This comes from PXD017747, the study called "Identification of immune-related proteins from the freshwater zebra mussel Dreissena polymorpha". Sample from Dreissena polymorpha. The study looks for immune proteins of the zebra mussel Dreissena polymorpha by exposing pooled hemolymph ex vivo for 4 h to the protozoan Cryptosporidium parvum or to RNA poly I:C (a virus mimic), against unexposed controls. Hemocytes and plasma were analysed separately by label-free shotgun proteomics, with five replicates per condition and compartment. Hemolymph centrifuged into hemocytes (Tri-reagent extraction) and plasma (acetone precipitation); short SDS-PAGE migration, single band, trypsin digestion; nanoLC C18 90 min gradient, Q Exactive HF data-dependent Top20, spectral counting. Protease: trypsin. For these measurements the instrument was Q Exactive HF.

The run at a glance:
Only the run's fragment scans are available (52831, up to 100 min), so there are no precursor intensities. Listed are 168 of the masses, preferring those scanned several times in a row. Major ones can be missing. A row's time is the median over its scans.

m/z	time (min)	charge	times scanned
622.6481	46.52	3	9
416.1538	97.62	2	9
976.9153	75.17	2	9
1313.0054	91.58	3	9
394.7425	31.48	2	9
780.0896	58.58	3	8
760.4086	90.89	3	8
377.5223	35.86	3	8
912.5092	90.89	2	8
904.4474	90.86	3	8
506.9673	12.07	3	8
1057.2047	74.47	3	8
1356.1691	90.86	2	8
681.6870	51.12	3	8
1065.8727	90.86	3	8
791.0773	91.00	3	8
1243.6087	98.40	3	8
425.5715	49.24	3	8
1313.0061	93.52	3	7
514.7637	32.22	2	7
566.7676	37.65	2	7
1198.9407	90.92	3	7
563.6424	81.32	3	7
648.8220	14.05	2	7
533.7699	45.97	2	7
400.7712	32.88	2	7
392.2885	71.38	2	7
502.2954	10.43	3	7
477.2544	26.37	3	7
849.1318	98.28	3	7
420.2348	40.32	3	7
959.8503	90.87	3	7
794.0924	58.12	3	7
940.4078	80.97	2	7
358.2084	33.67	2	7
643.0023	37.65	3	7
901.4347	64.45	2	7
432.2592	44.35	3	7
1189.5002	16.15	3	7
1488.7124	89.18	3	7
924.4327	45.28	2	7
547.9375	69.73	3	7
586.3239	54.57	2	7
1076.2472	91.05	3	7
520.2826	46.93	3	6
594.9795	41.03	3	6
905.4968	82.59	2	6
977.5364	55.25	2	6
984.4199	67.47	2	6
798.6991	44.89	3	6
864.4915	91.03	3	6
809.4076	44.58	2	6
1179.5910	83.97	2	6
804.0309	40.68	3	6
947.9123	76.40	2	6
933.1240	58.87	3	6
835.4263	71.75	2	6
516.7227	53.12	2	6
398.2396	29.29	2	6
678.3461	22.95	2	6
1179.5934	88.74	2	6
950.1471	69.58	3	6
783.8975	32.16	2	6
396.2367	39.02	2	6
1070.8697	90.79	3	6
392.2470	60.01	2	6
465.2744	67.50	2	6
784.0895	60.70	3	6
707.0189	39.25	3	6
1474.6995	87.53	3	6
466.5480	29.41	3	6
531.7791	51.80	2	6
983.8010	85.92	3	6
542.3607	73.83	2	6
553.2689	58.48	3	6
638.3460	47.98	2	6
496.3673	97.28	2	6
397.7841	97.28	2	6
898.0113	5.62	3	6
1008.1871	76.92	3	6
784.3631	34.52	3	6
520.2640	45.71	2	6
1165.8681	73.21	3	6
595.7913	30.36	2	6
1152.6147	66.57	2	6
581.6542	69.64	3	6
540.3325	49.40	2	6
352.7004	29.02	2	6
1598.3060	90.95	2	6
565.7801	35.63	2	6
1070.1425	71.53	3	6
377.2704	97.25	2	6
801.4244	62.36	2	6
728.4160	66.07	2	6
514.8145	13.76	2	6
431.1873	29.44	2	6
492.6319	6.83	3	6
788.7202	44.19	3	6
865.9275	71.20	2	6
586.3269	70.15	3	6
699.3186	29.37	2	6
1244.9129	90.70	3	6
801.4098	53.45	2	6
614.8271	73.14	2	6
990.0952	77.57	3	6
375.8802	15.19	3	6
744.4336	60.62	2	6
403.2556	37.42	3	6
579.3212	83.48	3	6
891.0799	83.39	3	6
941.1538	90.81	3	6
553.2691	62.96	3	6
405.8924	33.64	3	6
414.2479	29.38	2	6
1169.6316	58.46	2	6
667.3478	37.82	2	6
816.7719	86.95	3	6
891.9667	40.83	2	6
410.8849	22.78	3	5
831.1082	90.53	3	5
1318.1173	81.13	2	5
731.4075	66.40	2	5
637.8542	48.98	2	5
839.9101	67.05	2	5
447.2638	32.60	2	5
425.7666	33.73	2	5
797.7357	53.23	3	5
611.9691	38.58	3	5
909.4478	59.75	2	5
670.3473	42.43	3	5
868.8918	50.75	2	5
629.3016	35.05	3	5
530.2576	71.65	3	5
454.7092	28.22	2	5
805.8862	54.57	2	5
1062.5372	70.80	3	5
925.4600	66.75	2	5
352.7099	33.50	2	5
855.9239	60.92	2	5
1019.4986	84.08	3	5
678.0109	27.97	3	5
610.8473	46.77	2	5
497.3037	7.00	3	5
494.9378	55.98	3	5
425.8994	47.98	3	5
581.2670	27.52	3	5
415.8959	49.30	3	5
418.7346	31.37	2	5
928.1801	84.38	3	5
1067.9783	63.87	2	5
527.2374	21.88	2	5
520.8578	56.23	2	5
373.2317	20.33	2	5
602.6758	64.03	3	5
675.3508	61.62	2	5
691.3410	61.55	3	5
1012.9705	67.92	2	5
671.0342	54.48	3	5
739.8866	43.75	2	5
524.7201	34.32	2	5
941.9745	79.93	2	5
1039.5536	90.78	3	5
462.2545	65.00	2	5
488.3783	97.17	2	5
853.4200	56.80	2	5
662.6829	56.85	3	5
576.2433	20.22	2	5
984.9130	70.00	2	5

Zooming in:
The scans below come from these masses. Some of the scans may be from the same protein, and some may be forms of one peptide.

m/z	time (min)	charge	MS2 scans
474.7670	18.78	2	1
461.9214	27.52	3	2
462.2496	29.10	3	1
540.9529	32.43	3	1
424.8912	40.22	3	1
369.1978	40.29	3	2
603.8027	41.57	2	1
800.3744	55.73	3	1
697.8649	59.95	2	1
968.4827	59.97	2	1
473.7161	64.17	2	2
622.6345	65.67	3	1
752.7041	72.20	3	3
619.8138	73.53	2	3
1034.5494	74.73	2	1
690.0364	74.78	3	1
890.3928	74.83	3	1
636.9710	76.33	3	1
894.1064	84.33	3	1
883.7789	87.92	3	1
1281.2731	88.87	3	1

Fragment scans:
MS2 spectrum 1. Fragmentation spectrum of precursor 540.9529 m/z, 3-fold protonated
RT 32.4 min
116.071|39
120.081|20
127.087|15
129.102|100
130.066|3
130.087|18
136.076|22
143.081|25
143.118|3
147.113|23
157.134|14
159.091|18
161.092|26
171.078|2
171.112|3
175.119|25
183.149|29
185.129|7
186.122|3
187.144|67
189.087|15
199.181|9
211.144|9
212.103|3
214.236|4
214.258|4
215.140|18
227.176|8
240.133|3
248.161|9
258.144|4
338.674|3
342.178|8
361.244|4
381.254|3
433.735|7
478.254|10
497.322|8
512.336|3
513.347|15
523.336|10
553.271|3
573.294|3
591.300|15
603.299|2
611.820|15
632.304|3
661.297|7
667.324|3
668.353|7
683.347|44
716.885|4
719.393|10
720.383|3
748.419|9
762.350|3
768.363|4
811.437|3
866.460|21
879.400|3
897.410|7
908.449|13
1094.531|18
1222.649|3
Fragment matches: 116.071 -> y2-NH3²⁺ | 129.102 -> y1-H2O | 130.087 -> y1-NH3 | 147.113 -> y1 | 159.091 -> Imm-W | 161.092 -> a2 | 171.078 -> b2-H2O | 189.087 -> b2 | 248.161 -> y2 | 258.144 -> a3 | 361.244 -> y3 | 573.294 -> b10²⁺ | 603.299 -> y10-NH3²⁺ | 611.820 -> y10²⁺ | 668.353 -> y11²⁺ | 716.885 -> y12²⁺ | 748.419 -> y7 | 908.449 -> y8 | 1094.531 -> y9
Peptide candidates: {"STPIKWC(cam)SGKDLTK": "confident"}

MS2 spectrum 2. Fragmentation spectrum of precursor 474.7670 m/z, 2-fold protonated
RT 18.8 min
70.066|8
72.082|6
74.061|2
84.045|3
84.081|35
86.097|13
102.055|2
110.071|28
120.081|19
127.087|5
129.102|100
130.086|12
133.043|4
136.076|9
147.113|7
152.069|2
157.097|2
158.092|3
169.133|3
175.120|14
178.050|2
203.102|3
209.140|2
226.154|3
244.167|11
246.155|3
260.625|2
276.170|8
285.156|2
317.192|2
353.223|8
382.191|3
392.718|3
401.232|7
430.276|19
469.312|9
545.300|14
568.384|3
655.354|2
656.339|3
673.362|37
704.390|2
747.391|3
Fragment matches: 84.045 -> Imm-Q-NH3 | 84.081 -> Imm-K-NH3 | 86.097 -> Imm-L/I | 120.081 -> Imm-F | 158.092 -> y1-NH3 | 175.120 -> y1 | 246.155 -> y2 | 276.170 -> b2 | 317.192 -> y3 | 392.718 -> y7-NH3²⁺ | 401.232 -> y7²⁺ | 430.276 -> y4 | 545.300 -> y5 | 655.354 -> y6-H2O | 656.339 -> y6-NH3 | 673.362 -> y6
Peptide candidates: {"FKQDIAAR": "confident"}

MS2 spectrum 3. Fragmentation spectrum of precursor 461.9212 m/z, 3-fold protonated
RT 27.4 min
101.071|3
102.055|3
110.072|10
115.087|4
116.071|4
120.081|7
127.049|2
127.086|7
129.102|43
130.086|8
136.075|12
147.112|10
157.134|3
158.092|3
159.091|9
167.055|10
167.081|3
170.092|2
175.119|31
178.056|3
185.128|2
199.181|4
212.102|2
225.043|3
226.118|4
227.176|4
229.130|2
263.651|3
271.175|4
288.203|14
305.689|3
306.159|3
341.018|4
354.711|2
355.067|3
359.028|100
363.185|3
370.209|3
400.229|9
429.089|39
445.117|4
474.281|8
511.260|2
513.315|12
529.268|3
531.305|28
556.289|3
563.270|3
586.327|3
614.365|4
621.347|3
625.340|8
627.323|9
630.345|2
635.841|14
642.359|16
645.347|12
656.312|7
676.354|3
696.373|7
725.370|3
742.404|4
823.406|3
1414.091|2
Fragment matches: 102.055 -> Imm-E | 158.092 -> y1-NH3 | 159.091 -> Imm-W | 175.119 -> y1 | 229.130 -> y3-NH3²⁺ | 271.175 -> y2-NH3 | 288.203 -> y2 | 363.185 -> y6-NH3²⁺ | 370.209 -> b6²⁺ | 400.229 -> int KRD | 474.281 -> y3 | 513.315 -> b4 | 531.305 -> y4 | 563.270 -> y9-NH3²⁺ | 614.365 -> a5 | 627.323 -> y10-NH3²⁺ | 635.841 -> y10²⁺ | 642.359 -> b5 | 645.347 -> y5 | 725.370 -> y6-NH3 | 742.404 -> y6
Peptide candidates: {"LKRDEPNGWIR": "confident"}

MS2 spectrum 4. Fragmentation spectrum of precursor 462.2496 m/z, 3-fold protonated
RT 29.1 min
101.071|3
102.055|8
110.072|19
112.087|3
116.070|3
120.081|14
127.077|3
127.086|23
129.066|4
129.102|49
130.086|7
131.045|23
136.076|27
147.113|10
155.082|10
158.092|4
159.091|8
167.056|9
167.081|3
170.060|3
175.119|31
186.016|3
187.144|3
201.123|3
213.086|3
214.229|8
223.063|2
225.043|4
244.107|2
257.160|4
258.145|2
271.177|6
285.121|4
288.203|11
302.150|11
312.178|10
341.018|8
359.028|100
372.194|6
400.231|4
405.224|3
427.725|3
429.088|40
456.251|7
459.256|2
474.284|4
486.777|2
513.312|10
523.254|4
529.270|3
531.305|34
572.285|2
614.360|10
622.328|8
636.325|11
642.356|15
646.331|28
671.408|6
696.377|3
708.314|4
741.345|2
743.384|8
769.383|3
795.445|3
Against scan 3, this peptide measures about 0.99 Da heavier. Recurring here: scan 3's b4, b5, y1, y2, y3 and y4. Moved by the same mass, divided by the ion's charge: that scan's y5 to 646.331, y6 to 743.384, y10²⁺ to 636.325.
Fragment matches: 102.055 -> Imm-E | 112.087 -> Imm-R-NH3 | 158.092 -> y1-NH3 | 159.091 -> Imm-W | 175.119 -> y1 | 257.160 -> b4²⁺ | 271.177 -> y2-NH3 | 288.203 -> y2 | 372.194 -> y6²⁺ | 400.231 -> int KRD | 427.725 -> b7²⁺ | 456.251 -> precursor-H2O³⁺ | 474.284 -> y3 | 513.312 -> b4 | 529.270 -> int KRDE | 531.305 -> y4 | 572.285 -> y9²⁺ | 614.360 -> a5 | 636.325 -> y10²⁺ | 642.356 -> b5 | 646.331 -> y5 | 743.384 -> y6
Peptide candidates: {"LKRDEPN(deam)GWIR": "confident"}

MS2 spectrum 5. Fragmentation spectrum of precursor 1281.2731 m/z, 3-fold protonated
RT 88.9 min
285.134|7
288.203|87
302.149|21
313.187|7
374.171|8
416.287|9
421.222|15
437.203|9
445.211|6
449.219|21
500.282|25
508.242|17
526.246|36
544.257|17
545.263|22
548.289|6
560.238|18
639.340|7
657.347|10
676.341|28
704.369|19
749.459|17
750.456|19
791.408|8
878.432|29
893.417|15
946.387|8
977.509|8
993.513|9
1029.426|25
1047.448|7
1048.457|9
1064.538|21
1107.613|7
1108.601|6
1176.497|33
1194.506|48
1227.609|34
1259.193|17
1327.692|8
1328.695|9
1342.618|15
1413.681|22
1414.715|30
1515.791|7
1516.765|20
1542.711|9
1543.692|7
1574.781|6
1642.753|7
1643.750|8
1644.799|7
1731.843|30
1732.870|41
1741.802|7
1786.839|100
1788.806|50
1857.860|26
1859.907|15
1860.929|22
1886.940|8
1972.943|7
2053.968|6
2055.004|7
Fragment matches: 285.134 -> b2 | 288.203 -> y2 | 302.149 -> int PFG | 313.187 -> int QLA | 374.171 -> int PFE | 437.203 -> int YSVS | 445.211 -> int APFE | 449.219 -> int FPFG | 500.282 -> y4 | 526.246 -> b5-H2O | 544.257 -> b5 | 545.263 -> b5 isotope | 548.289 -> int PFGFV | 560.238 -> int PFEAD | 676.341 -> int PFGFVQ | 704.369 -> y6 | 791.408 -> y7 | 878.432 -> y8 | 946.387 -> b9 | 977.509 -> y9 | 1029.426 -> b10-H2O | 1047.448 -> b10 | 1048.457 -> b10 isotope | 1064.538 -> y10 | 1176.497 -> b11-H2O | 1194.506 -> b11 | 1227.609 -> y11 | 1342.618 -> y12 | 1413.681 -> y13 | 1542.711 -> y14 | 1741.802 -> b16 | 1786.839 -> y16 | 1857.860 -> y17 | 2053.968 -> b19
Peptide candidates: {"FHTASDTDATFPFGFVQLAPFEADYSVSSGFPDIR picked at isotope +2": "confident"}

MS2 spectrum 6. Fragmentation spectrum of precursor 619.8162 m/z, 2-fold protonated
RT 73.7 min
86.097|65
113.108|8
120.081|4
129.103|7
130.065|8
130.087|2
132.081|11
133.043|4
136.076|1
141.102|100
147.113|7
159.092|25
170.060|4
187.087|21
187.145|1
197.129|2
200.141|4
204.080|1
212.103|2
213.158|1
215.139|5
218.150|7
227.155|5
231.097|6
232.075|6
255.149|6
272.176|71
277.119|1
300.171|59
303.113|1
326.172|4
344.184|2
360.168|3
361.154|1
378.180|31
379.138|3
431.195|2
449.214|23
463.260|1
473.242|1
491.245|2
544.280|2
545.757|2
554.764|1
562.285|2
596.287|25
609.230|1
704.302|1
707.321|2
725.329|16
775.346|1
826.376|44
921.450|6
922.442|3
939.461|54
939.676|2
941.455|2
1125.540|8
Fragment matches: 86.097 -> Imm-L/I | 120.081 -> Imm-F | 129.103 -> y1-H2O | 130.087 -> y1-NH3 | 133.043 -> Imm-C(cam) | 147.113 -> y1 | 159.092 -> Imm-W | 187.145 -> int LT-CO | 197.129 -> int LT-H2O | 200.141 -> y2-H2O | 204.080 -> int AC(cam)-CO | 215.139 -> int LT | 218.150 -> y2 | 231.097 -> int TE | 232.075 -> int AC(cam) | 272.176 -> a2 | 277.119 -> int EF | 300.171 -> b2 | 303.113 -> int AC(cam)A | 326.172 -> int LTE-H2O | 344.184 -> int LTE | 360.168 -> y3-H2O | 361.154 -> y3-NH3 | 378.180 -> y3 | 449.214 -> y4 | 554.764 -> y9-NH3²⁺ | 596.287 -> y5 | 707.321 -> y6-H2O | 725.329 -> y6 | 826.376 -> y7 | 921.450 -> y8-H2O | 922.442 -> y8-NH3 | 939.461 -> y8 | 1125.540 -> y9
Peptide candidates: {"IWLTEFAC(cam)AK": "confident"}

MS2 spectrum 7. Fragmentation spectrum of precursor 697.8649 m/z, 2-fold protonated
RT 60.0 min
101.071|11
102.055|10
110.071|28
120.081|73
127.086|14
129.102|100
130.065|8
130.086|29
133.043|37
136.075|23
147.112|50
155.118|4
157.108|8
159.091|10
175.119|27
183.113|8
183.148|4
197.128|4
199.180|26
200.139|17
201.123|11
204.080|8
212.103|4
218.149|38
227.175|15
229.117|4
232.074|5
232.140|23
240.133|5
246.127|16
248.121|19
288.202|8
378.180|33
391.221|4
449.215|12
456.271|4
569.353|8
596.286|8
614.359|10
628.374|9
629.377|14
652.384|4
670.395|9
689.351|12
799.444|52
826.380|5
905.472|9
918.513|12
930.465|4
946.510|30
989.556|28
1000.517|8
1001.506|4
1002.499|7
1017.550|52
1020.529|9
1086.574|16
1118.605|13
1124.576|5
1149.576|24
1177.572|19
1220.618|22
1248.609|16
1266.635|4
Against scan 6, this peptide measures about 156.10 Da heavier. Shared peaks include scan 6's y1, y2, y3, y4, y5 and y7. Moved by the same mass: that scan's b2 to 456.271 (b3 here).
Fragment matches: 102.055 -> Imm-E | 120.081 -> Imm-F | 129.102 -> y1-H2O | 130.086 -> y1-NH3 | 133.043 -> Imm-C(cam) | 147.112 -> y1 | 159.091 -> Imm-W | 200.139 -> y2-H2O | 201.123 -> y2-NH3 | 204.080 -> int AC(cam)-CO | 218.149 -> y2 | 232.074 -> int AC(cam) | 378.180 -> y3 | 391.221 -> b6-H2O²⁺ | 449.215 -> y4 | 456.271 -> b3 | 569.353 -> b4 | 596.286 -> y5 | 652.384 -> b5-H2O | 670.395 -> b5 | 689.351 -> precursor-NH3²⁺ | 799.444 -> b6 | 826.380 -> y7 | 918.513 -> a7 | 946.510 -> b7 | 989.556 -> a8 | 1000.517 -> b8-NH3 | 1017.550 -> b8 | 1149.576 -> a9 | 1177.572 -> b9 | 1220.618 -> y10-H2O | 1248.609 -> b10
Peptide candidates: {"RIWLTEFAC(cam)AK": "confident"}

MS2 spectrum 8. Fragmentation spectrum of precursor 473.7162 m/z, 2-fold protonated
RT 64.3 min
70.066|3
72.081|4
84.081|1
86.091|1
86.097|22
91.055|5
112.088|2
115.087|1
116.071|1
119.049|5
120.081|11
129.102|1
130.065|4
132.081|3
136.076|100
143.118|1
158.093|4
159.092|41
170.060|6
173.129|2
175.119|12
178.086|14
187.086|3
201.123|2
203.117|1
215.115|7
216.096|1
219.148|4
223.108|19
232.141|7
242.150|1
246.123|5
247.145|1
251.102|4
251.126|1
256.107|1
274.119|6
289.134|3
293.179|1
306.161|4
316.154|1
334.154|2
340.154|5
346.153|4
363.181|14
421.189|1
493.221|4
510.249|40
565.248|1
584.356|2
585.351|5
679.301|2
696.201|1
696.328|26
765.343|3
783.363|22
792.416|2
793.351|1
Fragment matches: 112.088 -> Imm-R-NH3 | 120.081 -> Imm-F | 136.076 -> Imm-Y | 158.093 -> y1-NH3 | 159.092 -> Imm-W | 175.119 -> y1 | 215.115 -> y2-NH3 | 223.108 -> a2 | 232.141 -> y2 | 246.123 -> int SW-CO | 251.102 -> b2 | 256.107 -> int SW-H2O | 274.119 -> int SW | 306.161 -> int WF-CO | 334.154 -> int WF | 340.154 -> y5-NH3²⁺ | 346.153 -> y3-NH3 | 363.181 -> y3 | 421.189 -> int SWF | 493.221 -> y4-NH3 | 510.249 -> y4 | 679.301 -> y5-NH3 | 696.328 -> y5 | 783.363 -> y6
Peptide candidates: {"YSWFMGR": "confident"}

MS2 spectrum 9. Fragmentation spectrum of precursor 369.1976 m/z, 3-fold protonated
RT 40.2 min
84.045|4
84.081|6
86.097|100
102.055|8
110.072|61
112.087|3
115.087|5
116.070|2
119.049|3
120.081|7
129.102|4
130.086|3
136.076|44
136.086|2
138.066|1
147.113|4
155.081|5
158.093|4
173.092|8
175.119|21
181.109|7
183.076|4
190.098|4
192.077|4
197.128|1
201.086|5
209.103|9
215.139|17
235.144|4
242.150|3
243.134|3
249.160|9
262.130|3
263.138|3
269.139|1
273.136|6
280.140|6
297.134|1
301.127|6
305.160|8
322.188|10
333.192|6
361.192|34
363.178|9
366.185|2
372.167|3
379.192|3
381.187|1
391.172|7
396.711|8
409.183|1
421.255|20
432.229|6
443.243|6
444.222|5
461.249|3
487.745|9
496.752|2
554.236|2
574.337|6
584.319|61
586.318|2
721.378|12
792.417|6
Fragment matches: 84.045 -> Imm-E-H2O | 86.097 -> Imm-L/I | 102.055 -> Imm-E | 110.072 -> Imm-H | 112.087 -> Imm-R-NH3 | 120.081 -> Imm-F | 136.076 -> Imm-Y | 158.093 -> y1-NH3 | 173.092 -> int EA-CO | 175.119 -> y1 | 181.109 -> int AH-CO | 183.076 -> int EA-H2O | 201.086 -> int EA | 209.103 -> int AH | 215.139 -> a2 | 235.144 -> int YV-CO | 243.134 -> b2 | 263.138 -> int YV | 273.136 -> int HY-CO | 280.140 -> int AAH | 301.127 -> int HY | 305.160 -> y2-NH3 | 322.188 -> y2 | 361.192 -> y5²⁺ | 372.167 -> int AHY | 396.711 -> y6²⁺ | 409.183 -> int EAAH | 421.255 -> y3 | 432.229 -> y7²⁺ | 487.745 -> y8-H2O²⁺ | 496.752 -> y8²⁺ | 584.319 -> y4 | 721.378 -> y5 | 792.417 -> y6
Peptide candidates: {"LEAAHYVFR": "confident"}

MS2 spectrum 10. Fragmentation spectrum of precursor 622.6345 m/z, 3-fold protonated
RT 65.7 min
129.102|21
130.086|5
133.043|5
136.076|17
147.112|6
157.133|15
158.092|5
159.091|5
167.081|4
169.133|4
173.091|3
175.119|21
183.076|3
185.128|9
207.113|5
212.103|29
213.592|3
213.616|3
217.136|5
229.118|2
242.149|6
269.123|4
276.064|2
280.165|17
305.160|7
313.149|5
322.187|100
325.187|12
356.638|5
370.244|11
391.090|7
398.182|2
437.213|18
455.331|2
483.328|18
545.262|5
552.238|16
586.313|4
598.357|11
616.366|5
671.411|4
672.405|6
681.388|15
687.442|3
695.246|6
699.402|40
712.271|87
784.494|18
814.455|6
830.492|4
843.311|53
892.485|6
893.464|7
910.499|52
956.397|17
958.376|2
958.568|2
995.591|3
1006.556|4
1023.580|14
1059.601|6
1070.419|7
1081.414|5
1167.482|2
Fragment matches: 133.043 -> Imm-C(cam) | 157.133 -> int LA-CO | 158.092 -> y1-NH3 | 175.119 -> y1 | 185.128 -> int LA | 212.103 -> int PN | 229.118 -> int ID | 242.149 -> int GLA | 276.064 -> int C(cam)D | 305.160 -> y2-NH3 | 313.149 -> int TPN | 322.187 -> y2 | 325.187 -> int PNL | 356.638 -> y5²⁺ | 370.244 -> b4 | 391.090 -> int C(cam)DD | 437.213 -> y3 | 455.331 -> a5 | 483.328 -> b5 | 552.238 -> y4 | 598.357 -> b6 | 671.411 -> a7 | 681.388 -> b7-H2O | 695.246 -> y5-NH3 | 699.402 -> b7 | 712.271 -> y5 | 843.311 -> y6 | 892.485 -> b9-H2O | 893.464 -> b9-NH3 | 910.499 -> b9 | 956.397 -> y7 | 995.591 -> a10 | 1006.556 -> b10-NH3 | 1023.580 -> b10 | 1167.482 -> y9
Peptide candidates: {"KGLAIDTPNLMC(cam)DDFR": "confident"}

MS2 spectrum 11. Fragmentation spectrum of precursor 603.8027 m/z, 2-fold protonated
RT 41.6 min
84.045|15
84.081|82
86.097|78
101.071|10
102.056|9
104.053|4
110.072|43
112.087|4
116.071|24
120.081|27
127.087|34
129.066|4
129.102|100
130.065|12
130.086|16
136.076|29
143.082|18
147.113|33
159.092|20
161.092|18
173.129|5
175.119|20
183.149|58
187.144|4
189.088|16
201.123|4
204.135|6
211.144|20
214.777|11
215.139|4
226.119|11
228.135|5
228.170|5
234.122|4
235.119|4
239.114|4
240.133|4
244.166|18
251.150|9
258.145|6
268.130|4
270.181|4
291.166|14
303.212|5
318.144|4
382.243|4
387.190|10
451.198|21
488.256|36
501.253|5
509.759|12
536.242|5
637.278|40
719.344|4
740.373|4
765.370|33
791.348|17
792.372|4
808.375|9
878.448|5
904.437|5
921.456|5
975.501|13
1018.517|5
Compared with scan 1, this peptide measures about 414.25 Da lighter. The peaks in common include that scan's b2 and y1. Moved by the same mass, divided by the ion's charge: that scan's y12²⁺ to 509.759 (y8²⁺ here).
Fragment matches: 84.081 -> Imm-K-NH3 | 86.097 -> Imm-L/I | 129.102 -> y1-H2O | 130.086 -> y1-NH3 | 147.113 -> y1 | 159.092 -> Imm-W | 161.092 -> a2 | 189.088 -> b2 | 204.135 -> y2 | 258.145 -> a3 | 268.130 -> b3-H2O | 291.166 -> y3 | 382.243 -> int PIK(carb) | 451.198 -> y4 | 501.253 -> y8-NH3²⁺ | 509.759 -> y8²⁺ | 637.278 -> y5 | 791.348 -> y6-NH3 | 808.375 -> y6 | 904.437 -> y7-NH3 | 921.456 -> y7 | 1018.517 -> y8
Peptide candidates: {"STPIK(carb)WC(cam)SGK": "fairly confident"}

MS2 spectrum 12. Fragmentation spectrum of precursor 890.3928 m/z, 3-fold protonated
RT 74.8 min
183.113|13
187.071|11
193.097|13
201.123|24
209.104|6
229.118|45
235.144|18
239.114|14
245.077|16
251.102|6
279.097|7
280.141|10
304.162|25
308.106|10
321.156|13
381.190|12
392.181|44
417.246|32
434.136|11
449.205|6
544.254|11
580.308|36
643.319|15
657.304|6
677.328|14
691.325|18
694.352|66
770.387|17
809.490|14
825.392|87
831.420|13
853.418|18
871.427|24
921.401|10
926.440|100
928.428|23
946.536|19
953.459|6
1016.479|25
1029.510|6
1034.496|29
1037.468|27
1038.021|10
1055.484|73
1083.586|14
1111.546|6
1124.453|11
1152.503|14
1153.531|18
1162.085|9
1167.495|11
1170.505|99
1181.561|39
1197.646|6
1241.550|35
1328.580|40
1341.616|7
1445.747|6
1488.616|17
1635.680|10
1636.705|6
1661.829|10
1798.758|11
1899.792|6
Fragment matches: 187.071 -> int AD | 201.123 -> a2 | 209.104 -> int AH | 229.118 -> b2 | 239.114 -> int HT | 245.077 -> int DE | 251.102 -> int DY-CO | 279.097 -> int DY | 280.141 -> int AAH | 304.162 -> y2 | 308.106 -> int FC(cam) | 381.190 -> int AAHT | 392.181 -> b3 | 417.246 -> y3 | 434.136 -> int C(cam)SAD | 449.205 -> int DYVA | 580.308 -> y4 | 677.328 -> y5-NH3 | 694.352 -> y5 | 770.387 -> b7 | 825.392 -> y6 | 853.418 -> b8-H2O | 871.427 -> b8 | 926.440 -> y7 | 1016.479 -> b9-H2O | 1034.496 -> b9 | 1037.468 -> y8-H2O | 1055.484 -> y8 | 1152.503 -> y9-H2O | 1170.505 -> y9 | 1181.561 -> b10 | 1241.550 -> y10 | 1328.580 -> y11 | 1488.616 -> y12 | 1635.680 -> y13 | 1798.758 -> y14 | 1899.792 -> y15
Peptide candidates: {"IDYVAAHTYFC(cam)SADETMNYLER": "confident"}
Probable second peptide in the scan: GAGYTFGQDISETFNHSNGLTLVSR, charge 3, m/z 891.10; its peaks: 946.536 -> y9 | 1083.586 -> y10 | 1445.747 -> y13 | 1661.829 -> y15

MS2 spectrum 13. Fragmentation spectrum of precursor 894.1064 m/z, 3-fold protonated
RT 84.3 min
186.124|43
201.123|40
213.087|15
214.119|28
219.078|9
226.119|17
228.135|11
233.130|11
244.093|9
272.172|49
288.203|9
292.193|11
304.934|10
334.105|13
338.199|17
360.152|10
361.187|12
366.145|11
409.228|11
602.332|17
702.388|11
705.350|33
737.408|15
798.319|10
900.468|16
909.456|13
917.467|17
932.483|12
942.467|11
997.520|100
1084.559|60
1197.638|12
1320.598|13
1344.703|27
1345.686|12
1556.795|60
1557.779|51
Fragment matches: 186.124 -> a2 | 201.123 -> int LS | 213.087 -> int PD | 214.119 -> b2 | 219.078 -> int M(ox)A | 272.172 -> y2 | 334.105 -> int AM(ox)D | 361.187 -> b3 | 366.145 -> int FM(ox)A | 409.228 -> y3 | 737.408 -> y6 | 900.468 -> y7 | 997.520 -> y8 | 1084.559 -> y9 | 1197.638 -> y10 | 1344.703 -> y11 | 1556.795 -> y13
Peptide candidates: {"NVFM(ox)AVAM(ox)DLPDFLSPYQSIHPR": "fairly confident"}

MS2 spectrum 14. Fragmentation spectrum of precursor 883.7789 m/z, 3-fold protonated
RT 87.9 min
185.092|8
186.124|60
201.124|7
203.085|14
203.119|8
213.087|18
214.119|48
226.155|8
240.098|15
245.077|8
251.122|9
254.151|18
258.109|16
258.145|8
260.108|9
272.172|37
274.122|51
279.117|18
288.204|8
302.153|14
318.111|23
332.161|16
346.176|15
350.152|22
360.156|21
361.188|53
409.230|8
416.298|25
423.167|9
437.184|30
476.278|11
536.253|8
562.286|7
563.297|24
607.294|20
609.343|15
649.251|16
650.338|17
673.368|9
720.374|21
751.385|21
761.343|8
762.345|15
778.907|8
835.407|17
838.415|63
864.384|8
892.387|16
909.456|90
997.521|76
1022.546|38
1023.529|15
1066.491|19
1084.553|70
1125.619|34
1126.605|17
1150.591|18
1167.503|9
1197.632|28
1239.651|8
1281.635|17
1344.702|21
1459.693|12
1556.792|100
Fragment matches: 186.124 -> a2 | 214.119 -> b2 | 272.172 -> y2 | 302.153 -> int MAV | 318.111 -> int AMD | 350.152 -> int FMA | 360.156 -> int MDL | 361.188 -> b3 | 409.230 -> y3 | 609.343 -> y5 | 720.374 -> y6-NH3 | 778.907 -> y13²⁺ | 997.521 -> y8 | 1084.553 -> y9 | 1197.632 -> y10 | 1344.702 -> y11 | 1556.792 -> y13
Peptide candidates: {"NVFMAVAMDLPDFLSPYQSIHPR picked at isotope +1": "fairly confident"}

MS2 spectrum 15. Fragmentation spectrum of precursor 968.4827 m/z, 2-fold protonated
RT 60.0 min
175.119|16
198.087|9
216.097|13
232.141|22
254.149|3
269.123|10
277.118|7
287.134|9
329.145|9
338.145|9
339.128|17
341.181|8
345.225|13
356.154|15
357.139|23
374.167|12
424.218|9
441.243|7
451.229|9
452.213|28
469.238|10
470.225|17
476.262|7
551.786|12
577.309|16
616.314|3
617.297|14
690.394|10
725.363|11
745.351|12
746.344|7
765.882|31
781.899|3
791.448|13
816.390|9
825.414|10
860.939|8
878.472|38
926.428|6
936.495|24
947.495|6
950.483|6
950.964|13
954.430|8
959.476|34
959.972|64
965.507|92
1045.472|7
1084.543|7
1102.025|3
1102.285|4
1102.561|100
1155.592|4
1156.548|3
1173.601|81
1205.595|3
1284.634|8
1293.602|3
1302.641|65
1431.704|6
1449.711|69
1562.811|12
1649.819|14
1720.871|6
Fragment matches: 175.119 -> y1 | 198.087 -> b2-H2O | 216.097 -> b2 | 232.141 -> y2 | 269.123 -> b3-H2O | 277.118 -> int FE | 287.134 -> b3 | 338.145 -> int EAH | 345.225 -> y3 | 356.154 -> b4-H2O | 357.139 -> b4-NH3 | 374.167 -> b4 | 469.238 -> b5-H2O | 470.225 -> b5-NH3 | 476.262 -> y4 | 551.786 -> y10²⁺ | 577.309 -> y5 | 616.314 -> b6-H2O | 617.297 -> b6-NH3 | 690.394 -> y6 | 725.363 -> y13²⁺ | 745.351 -> b7-H2O | 746.344 -> b7-NH3 | 781.899 -> y14²⁺ | 791.448 -> y7 | 816.390 -> b8-H2O | 825.414 -> y15²⁺ | 860.939 -> y16²⁺ | 878.472 -> y8 | 947.495 -> y9-H2O | 954.430 -> b9-NH3 | 959.476 -> precursor-H2O²⁺ | 959.972 -> precursor-NH3²⁺ | 965.507 -> y9 | 1084.543 -> y10-H2O | 1102.561 -> y10 | 1155.592 -> y11-H2O | 1173.601 -> y11 | 1284.634 -> y12-H2O | 1302.641 -> y12 | 1431.704 -> y13-H2O | 1449.711 -> y13 | 1562.811 -> y14 | 1649.819 -> y15 | 1720.871 -> y16
Peptide candidates: {"QSASLFEAHSSTLTMIGR": "confident"}

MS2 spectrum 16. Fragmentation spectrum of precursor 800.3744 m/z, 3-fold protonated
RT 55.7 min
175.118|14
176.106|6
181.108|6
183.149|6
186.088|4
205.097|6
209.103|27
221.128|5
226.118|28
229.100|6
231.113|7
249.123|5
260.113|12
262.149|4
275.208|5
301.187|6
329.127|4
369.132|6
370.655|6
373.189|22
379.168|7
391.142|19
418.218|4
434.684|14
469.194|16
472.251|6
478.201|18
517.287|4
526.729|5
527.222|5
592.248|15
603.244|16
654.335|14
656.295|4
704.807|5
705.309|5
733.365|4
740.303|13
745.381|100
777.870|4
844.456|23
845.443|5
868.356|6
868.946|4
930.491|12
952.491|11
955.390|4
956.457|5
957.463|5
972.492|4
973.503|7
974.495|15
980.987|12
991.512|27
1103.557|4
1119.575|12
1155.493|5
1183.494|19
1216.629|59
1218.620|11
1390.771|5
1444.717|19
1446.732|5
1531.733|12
Fragment matches: 175.118 -> y1 | 181.108 -> a2 | 209.103 -> b2 | 226.118 -> int PQ | 229.100 -> int PM | 329.127 -> int AC(cam)P | 369.132 -> b3 | 370.655 -> b6²⁺ | 373.189 -> y6²⁺ | 418.218 -> y3 | 434.684 -> b7²⁺ | 469.194 -> b8-H2O²⁺ | 472.251 -> int PQFV | 478.201 -> b8²⁺ | 517.287 -> y4 | 526.729 -> b9²⁺ | 592.248 -> b10²⁺ | 603.244 -> b5 | 704.807 -> b12²⁺ | 705.309 -> b12²⁺ isotope | 740.303 -> b6 | 745.381 -> y6 | 844.456 -> y7 | 868.356 -> b7 | 955.390 -> b8 | 974.495 -> y8-NH3 | 991.512 -> y8 | 1119.575 -> y9 | 1155.493 -> a10 | 1183.494 -> b10 | 1216.629 -> y10 | 1444.717 -> y12 | 1531.733 -> y13
Peptide candidates: {"HAC(cam)PHHQSPMPQFVPMVWGR": "confident"}

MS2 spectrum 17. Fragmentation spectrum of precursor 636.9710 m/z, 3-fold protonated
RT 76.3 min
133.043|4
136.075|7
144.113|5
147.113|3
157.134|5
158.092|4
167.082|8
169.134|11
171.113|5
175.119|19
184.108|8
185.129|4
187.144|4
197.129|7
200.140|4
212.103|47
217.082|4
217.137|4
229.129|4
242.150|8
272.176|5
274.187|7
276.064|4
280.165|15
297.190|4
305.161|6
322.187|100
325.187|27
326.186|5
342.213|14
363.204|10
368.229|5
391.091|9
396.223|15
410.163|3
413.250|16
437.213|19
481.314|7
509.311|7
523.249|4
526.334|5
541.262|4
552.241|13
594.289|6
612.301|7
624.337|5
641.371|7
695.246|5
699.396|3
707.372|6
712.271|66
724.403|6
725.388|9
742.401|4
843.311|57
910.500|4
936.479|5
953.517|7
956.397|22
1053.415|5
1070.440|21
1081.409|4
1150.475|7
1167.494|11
Against scan 10, the neutral mass is about 43.01 Da heavier. The peaks in common include that scan's y1, y2, y3, y4, y5, y6, y7 and y9. Shifted by that mass: that scan's b4 to 413.250, b5 to 526.334.
Fragment matches: 133.043 -> Imm-C(cam) | 144.113 -> a1 | 157.134 -> int LA-CO | 158.092 -> y1-NH3 | 171.113 -> int GL | 175.119 -> y1 | 185.129 -> int LA | 212.103 -> b2-NH3 | 217.082 -> int DT | 229.129 -> b2 | 242.150 -> int GLA | 276.064 -> int C(cam)D | 305.161 -> y2-NH3 | 322.187 -> y2 | 325.187 -> b3-NH3 | 342.213 -> b3 | 391.091 -> int C(cam)DD | 396.223 -> b4-NH3 | 413.250 -> b4 | 437.213 -> y3 | 509.311 -> b5-NH3 | 526.334 -> b5 | 552.241 -> y4 | 624.337 -> b6-NH3 | 695.246 -> y5-NH3 | 712.271 -> y5 | 724.403 -> b7-H2O | 725.388 -> b7-NH3 | 843.311 -> y6 | 936.479 -> b9-NH3 | 956.397 -> y7 | 1053.415 -> y8-NH3 | 1070.440 -> y8 | 1150.475 -> y9-NH3 | 1167.494 -> y9
Peptide candidates: {"(carb)-KGLAIDTPNLMC(cam)DDFR": "fairly confident"}

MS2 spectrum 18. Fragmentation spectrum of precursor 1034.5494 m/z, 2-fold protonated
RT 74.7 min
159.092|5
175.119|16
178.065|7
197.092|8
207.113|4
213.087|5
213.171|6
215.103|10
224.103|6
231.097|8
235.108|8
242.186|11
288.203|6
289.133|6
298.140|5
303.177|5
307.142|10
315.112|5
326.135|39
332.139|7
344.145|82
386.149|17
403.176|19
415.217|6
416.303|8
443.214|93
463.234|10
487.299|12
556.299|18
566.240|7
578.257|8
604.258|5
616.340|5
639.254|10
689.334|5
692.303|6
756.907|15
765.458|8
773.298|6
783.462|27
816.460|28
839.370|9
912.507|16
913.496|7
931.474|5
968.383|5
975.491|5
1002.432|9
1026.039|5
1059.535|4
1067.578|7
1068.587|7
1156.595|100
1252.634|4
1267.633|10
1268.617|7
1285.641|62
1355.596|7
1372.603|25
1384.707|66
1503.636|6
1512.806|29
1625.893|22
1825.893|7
Fragment matches: 175.119 -> y1 | 197.092 -> b2-H2O | 213.087 -> int TE-H2O | 215.103 -> b2 | 231.097 -> int TE | 242.186 -> int LK | 303.177 -> y2 | 326.135 -> b3-H2O | 344.145 -> b3 | 415.217 -> a4 | 443.214 -> b4 | 487.299 -> y4 | 556.299 -> b5 | 616.340 -> y5 | 756.907 -> y13²⁺ | 765.458 -> b7-H2O | 783.462 -> b7 | 816.460 -> y7 | 912.507 -> b8 | 931.474 -> y8 | 1026.039 -> precursor-NH3²⁺ | 1059.535 -> y9 | 1156.595 -> y10 | 1252.634 -> b11 | 1267.633 -> y11-H2O | 1268.617 -> y11-NH3 | 1285.641 -> y11 | 1384.707 -> y12 | 1512.806 -> y13 | 1625.893 -> y14
Peptide candidates: {"(ac)-ATEVLKVEPQDSIEALQR": "confident"}

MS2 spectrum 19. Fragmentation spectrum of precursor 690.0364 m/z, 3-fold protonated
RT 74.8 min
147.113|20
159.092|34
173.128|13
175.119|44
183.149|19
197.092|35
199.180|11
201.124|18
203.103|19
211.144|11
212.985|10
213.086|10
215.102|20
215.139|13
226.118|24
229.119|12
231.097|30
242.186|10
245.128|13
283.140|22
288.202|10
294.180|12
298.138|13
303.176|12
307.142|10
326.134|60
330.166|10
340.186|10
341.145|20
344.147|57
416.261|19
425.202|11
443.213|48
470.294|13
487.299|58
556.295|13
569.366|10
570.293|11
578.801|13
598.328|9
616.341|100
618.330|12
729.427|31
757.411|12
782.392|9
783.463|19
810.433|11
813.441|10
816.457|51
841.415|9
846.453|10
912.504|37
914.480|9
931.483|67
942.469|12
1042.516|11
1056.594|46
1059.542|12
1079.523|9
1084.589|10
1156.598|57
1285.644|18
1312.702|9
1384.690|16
The same neutral mass as scan 18, at another charge and at about the same time. Recurring here: scan 18's y2, y4, y5, y7, y8, y9, y10 and y11.
Fragment matches: 173.128 -> int SI-CO | 175.119 -> y1 | 197.092 -> b2-H2O | 201.124 -> int SI | 203.103 -> int TE-CO | 213.086 -> int TE-H2O | 215.102 -> b2 | 226.118 -> int PQ | 229.119 -> int EV | 231.097 -> int TE | 242.186 -> int LK | 303.176 -> y2 | 326.134 -> b3-H2O | 330.166 -> int TEV | 341.145 -> int PQD | 344.147 -> b3 | 416.261 -> y3 | 425.202 -> b4-H2O | 443.213 -> b4 | 470.294 -> int EVLK | 487.299 -> y4 | 556.295 -> b5 | 570.293 -> y10-NH3²⁺ | 578.801 -> y10²⁺ | 598.328 -> y5-H2O | 616.341 -> y5 | 729.427 -> y6 | 782.392 -> b14-H2O²⁺ | 783.463 -> b7 | 813.441 -> y14²⁺ | 816.457 -> y7 | 912.504 -> b8 | 931.483 -> y8 | 1042.516 -> y9-NH3 | 1059.542 -> y9 | 1156.598 -> y10 | 1285.644 -> y11
Peptide candidates: {"(ac)-ATEVLKVEPQDSIEALQR": "confident"}

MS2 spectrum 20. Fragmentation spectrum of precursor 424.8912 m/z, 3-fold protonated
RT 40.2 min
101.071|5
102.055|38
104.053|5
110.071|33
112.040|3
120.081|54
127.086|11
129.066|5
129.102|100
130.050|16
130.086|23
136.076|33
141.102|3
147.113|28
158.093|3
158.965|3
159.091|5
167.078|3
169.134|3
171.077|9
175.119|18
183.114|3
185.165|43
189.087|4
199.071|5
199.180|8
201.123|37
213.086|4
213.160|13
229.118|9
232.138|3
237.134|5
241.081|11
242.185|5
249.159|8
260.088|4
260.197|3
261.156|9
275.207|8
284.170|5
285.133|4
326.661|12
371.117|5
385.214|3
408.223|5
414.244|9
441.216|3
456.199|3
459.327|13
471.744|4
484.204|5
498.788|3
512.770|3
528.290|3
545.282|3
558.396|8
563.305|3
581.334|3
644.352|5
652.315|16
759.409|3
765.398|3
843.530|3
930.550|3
Fragment matches: 102.055 -> a1 | 110.071 -> Imm-H | 120.081 -> Imm-F | 129.102 -> y1-H2O | 130.050 -> b1 | 130.086 -> y1-NH3 | 147.113 -> y1 | 241.081 -> b2-H2O | 261.156 -> y2 | 408.223 -> y3 | 498.788 -> y8-H2O²⁺ | 545.282 -> y4 | 563.305 -> y9-H2O²⁺ | 644.352 -> y5
Peptide candidates: {"(ac)-SEELKVHFNK": "confident"}

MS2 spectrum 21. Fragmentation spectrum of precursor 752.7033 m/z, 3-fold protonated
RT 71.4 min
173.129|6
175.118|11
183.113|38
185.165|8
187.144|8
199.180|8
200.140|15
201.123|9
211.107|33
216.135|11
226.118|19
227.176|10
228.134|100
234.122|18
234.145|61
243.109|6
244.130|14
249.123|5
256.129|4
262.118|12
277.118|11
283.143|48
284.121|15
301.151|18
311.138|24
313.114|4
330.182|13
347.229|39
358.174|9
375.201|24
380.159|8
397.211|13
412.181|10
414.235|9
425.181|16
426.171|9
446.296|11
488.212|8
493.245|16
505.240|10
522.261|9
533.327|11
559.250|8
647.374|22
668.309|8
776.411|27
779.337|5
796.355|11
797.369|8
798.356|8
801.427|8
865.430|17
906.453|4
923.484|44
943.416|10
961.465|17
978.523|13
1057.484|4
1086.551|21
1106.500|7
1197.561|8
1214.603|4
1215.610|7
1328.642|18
Fragment matches: 173.129 -> int IS-CO | 183.113 -> int IS-H2O | 200.140 -> a2 | 201.123 -> int IS | 211.107 -> b2-NH3 | 216.135 -> y2-H2O | 228.134 -> b2 | 234.122 -> int NF-CO | 234.145 -> y2 | 243.109 -> int NQ | 244.130 -> int DK | 249.123 -> int FE-CO | 262.118 -> int NF | 277.118 -> int FE | 283.143 -> int FY-CO | 301.151 -> int NSV | 311.138 -> int FY | 347.229 -> y3 | 358.174 -> b3-NH3 | 375.201 -> b3 | 414.235 -> int NSVI | 425.181 -> int NFY | 446.296 -> y4 | 505.240 -> int FDKN | 533.327 -> y5 | 647.374 -> y6 | 668.309 -> b5-NH3 | 776.411 -> y7 | 796.355 -> b12-H2O²⁺ | 906.453 -> y8-NH3 | 923.484 -> y8 | 1086.551 -> y9 | 1197.561 -> y10-NH3 | 1214.603 -> y10 | 1328.642 -> y11
Peptide candidates: {"INFYFDKNQYFENSVISK": "confident"}

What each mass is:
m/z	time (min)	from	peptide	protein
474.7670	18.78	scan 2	FKQDIAAR	Sialate O-acetylesterase domain-containing protein (A0A9D4N0D6)
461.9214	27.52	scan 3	LKRDEPNGWIR	Asl1-like glycosyl hydrolase catalytic domain-containing protein (A0A9D4DA12)
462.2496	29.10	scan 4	LKRDEPN(deam)GWIR	Asl1-like glycosyl hydrolase catalytic domain-containing protein (A0A9D4DA12)
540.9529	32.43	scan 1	STPIKWC(cam)SGKDLTK	SET protein (A0A9D4FEH6)
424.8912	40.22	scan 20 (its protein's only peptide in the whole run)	(ac)-SEELKVHFNK	Uncharacterized protein (A0A9D4LML7) (rests on one peptide)
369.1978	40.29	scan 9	LEAAHYVFR	Asl1-like glycosyl hydrolase catalytic domain-containing protein (A0A9D4DA12)
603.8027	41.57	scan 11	STPIK(carb)WC(cam)SGK	SET protein (A0A9D4FEH6)
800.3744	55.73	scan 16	HAC(cam)PHHQSPMPQFVPMVWGR	Asl1-like glycosyl hydrolase catalytic domain-containing protein (A0A9D4DA12)
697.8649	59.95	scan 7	RIWLTEFAC(cam)AK	Asl1-like glycosyl hydrolase catalytic domain-containing protein (A0A9D4DA12)
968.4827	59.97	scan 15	QSASLFEAHSSTLTMIGR	Asl1-like glycosyl hydrolase catalytic domain-containing protein (A0A9D4DA12)
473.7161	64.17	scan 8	YSWFMGR	Asl1-like glycosyl hydrolase catalytic domain-containing protein (A0A9D4DA12)
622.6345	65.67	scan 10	KGLAIDTPNLMC(cam)DDFR	Asl1-like glycosyl hydrolase catalytic domain-containing protein (A0A9D4DA12)
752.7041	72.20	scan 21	INFYFDKNQYFENSVISK	SET protein (A0A9D4FEH6)
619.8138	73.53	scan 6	IWLTEFAC(cam)AK	Asl1-like glycosyl hydrolase catalytic domain-containing protein (A0A9D4DA12)
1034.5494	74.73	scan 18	(ac)-ATEVLKVEPQDSIEALQR	Guanine nucleotide-binding protein subunit beta-5 (A0A9D4QNJ0)
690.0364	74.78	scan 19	(ac)-ATEVLKVEPQDSIEALQR	Guanine nucleotide-binding protein subunit beta-5 (A0A9D4QNJ0)
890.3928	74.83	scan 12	IDYVAAHTYFC(cam)SADETMNYLER	Asl1-like glycosyl hydrolase catalytic domain-containing protein (A0A9D4DA12)
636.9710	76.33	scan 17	(carb)-KGLAIDTPNLMC(cam)DDFR	Asl1-like glycosyl hydrolase catalytic domain-containing protein (A0A9D4DA12)
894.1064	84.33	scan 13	NVFM(ox)AVAM(ox)DLPDFLSPYQSIHPR	Sialate O-acetylesterase domain-containing protein (A0A9D4N0D6)
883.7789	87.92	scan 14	NVFMAVAMDLPDFLSPYQSIHPR picked at isotope +1	Sialate O-acetylesterase domain-containing protein (A0A9D4N0D6)
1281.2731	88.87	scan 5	FHTASDTDATFPFGFVQLAPFEADYSVSSGFPDIR picked at isotope +2	Sialate O-acetylesterase domain-containing protein (A0A9D4N0D6)

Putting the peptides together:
- Scans 1, 11 and 21: 3 peptides of SET protein (DPMN_149812, A0A9D4FEH6). These scans cover residues 99-116 and 130-143 of its 312 residues.
- Scans 2, 5, 13 and 14: 3 peptides of Sialate O-acetylesterase domain-containing protein (DPMN_009845, A0A9D4N0D6). These scans cover residues 322-356 and 373-403 of its 555 residues.
- Scans 3, 4, 6, 7, 8, 9, 10, 12, 15, 16 and 17: 9 peptides of Asl1-like glycosyl hydrolase catalytic domain-containing protein (DPMN_048443, A0A9D4DA12). These scans cover residues 22-37, 57-76, 151-172, 180-190 and 208-252 of its 257 residues.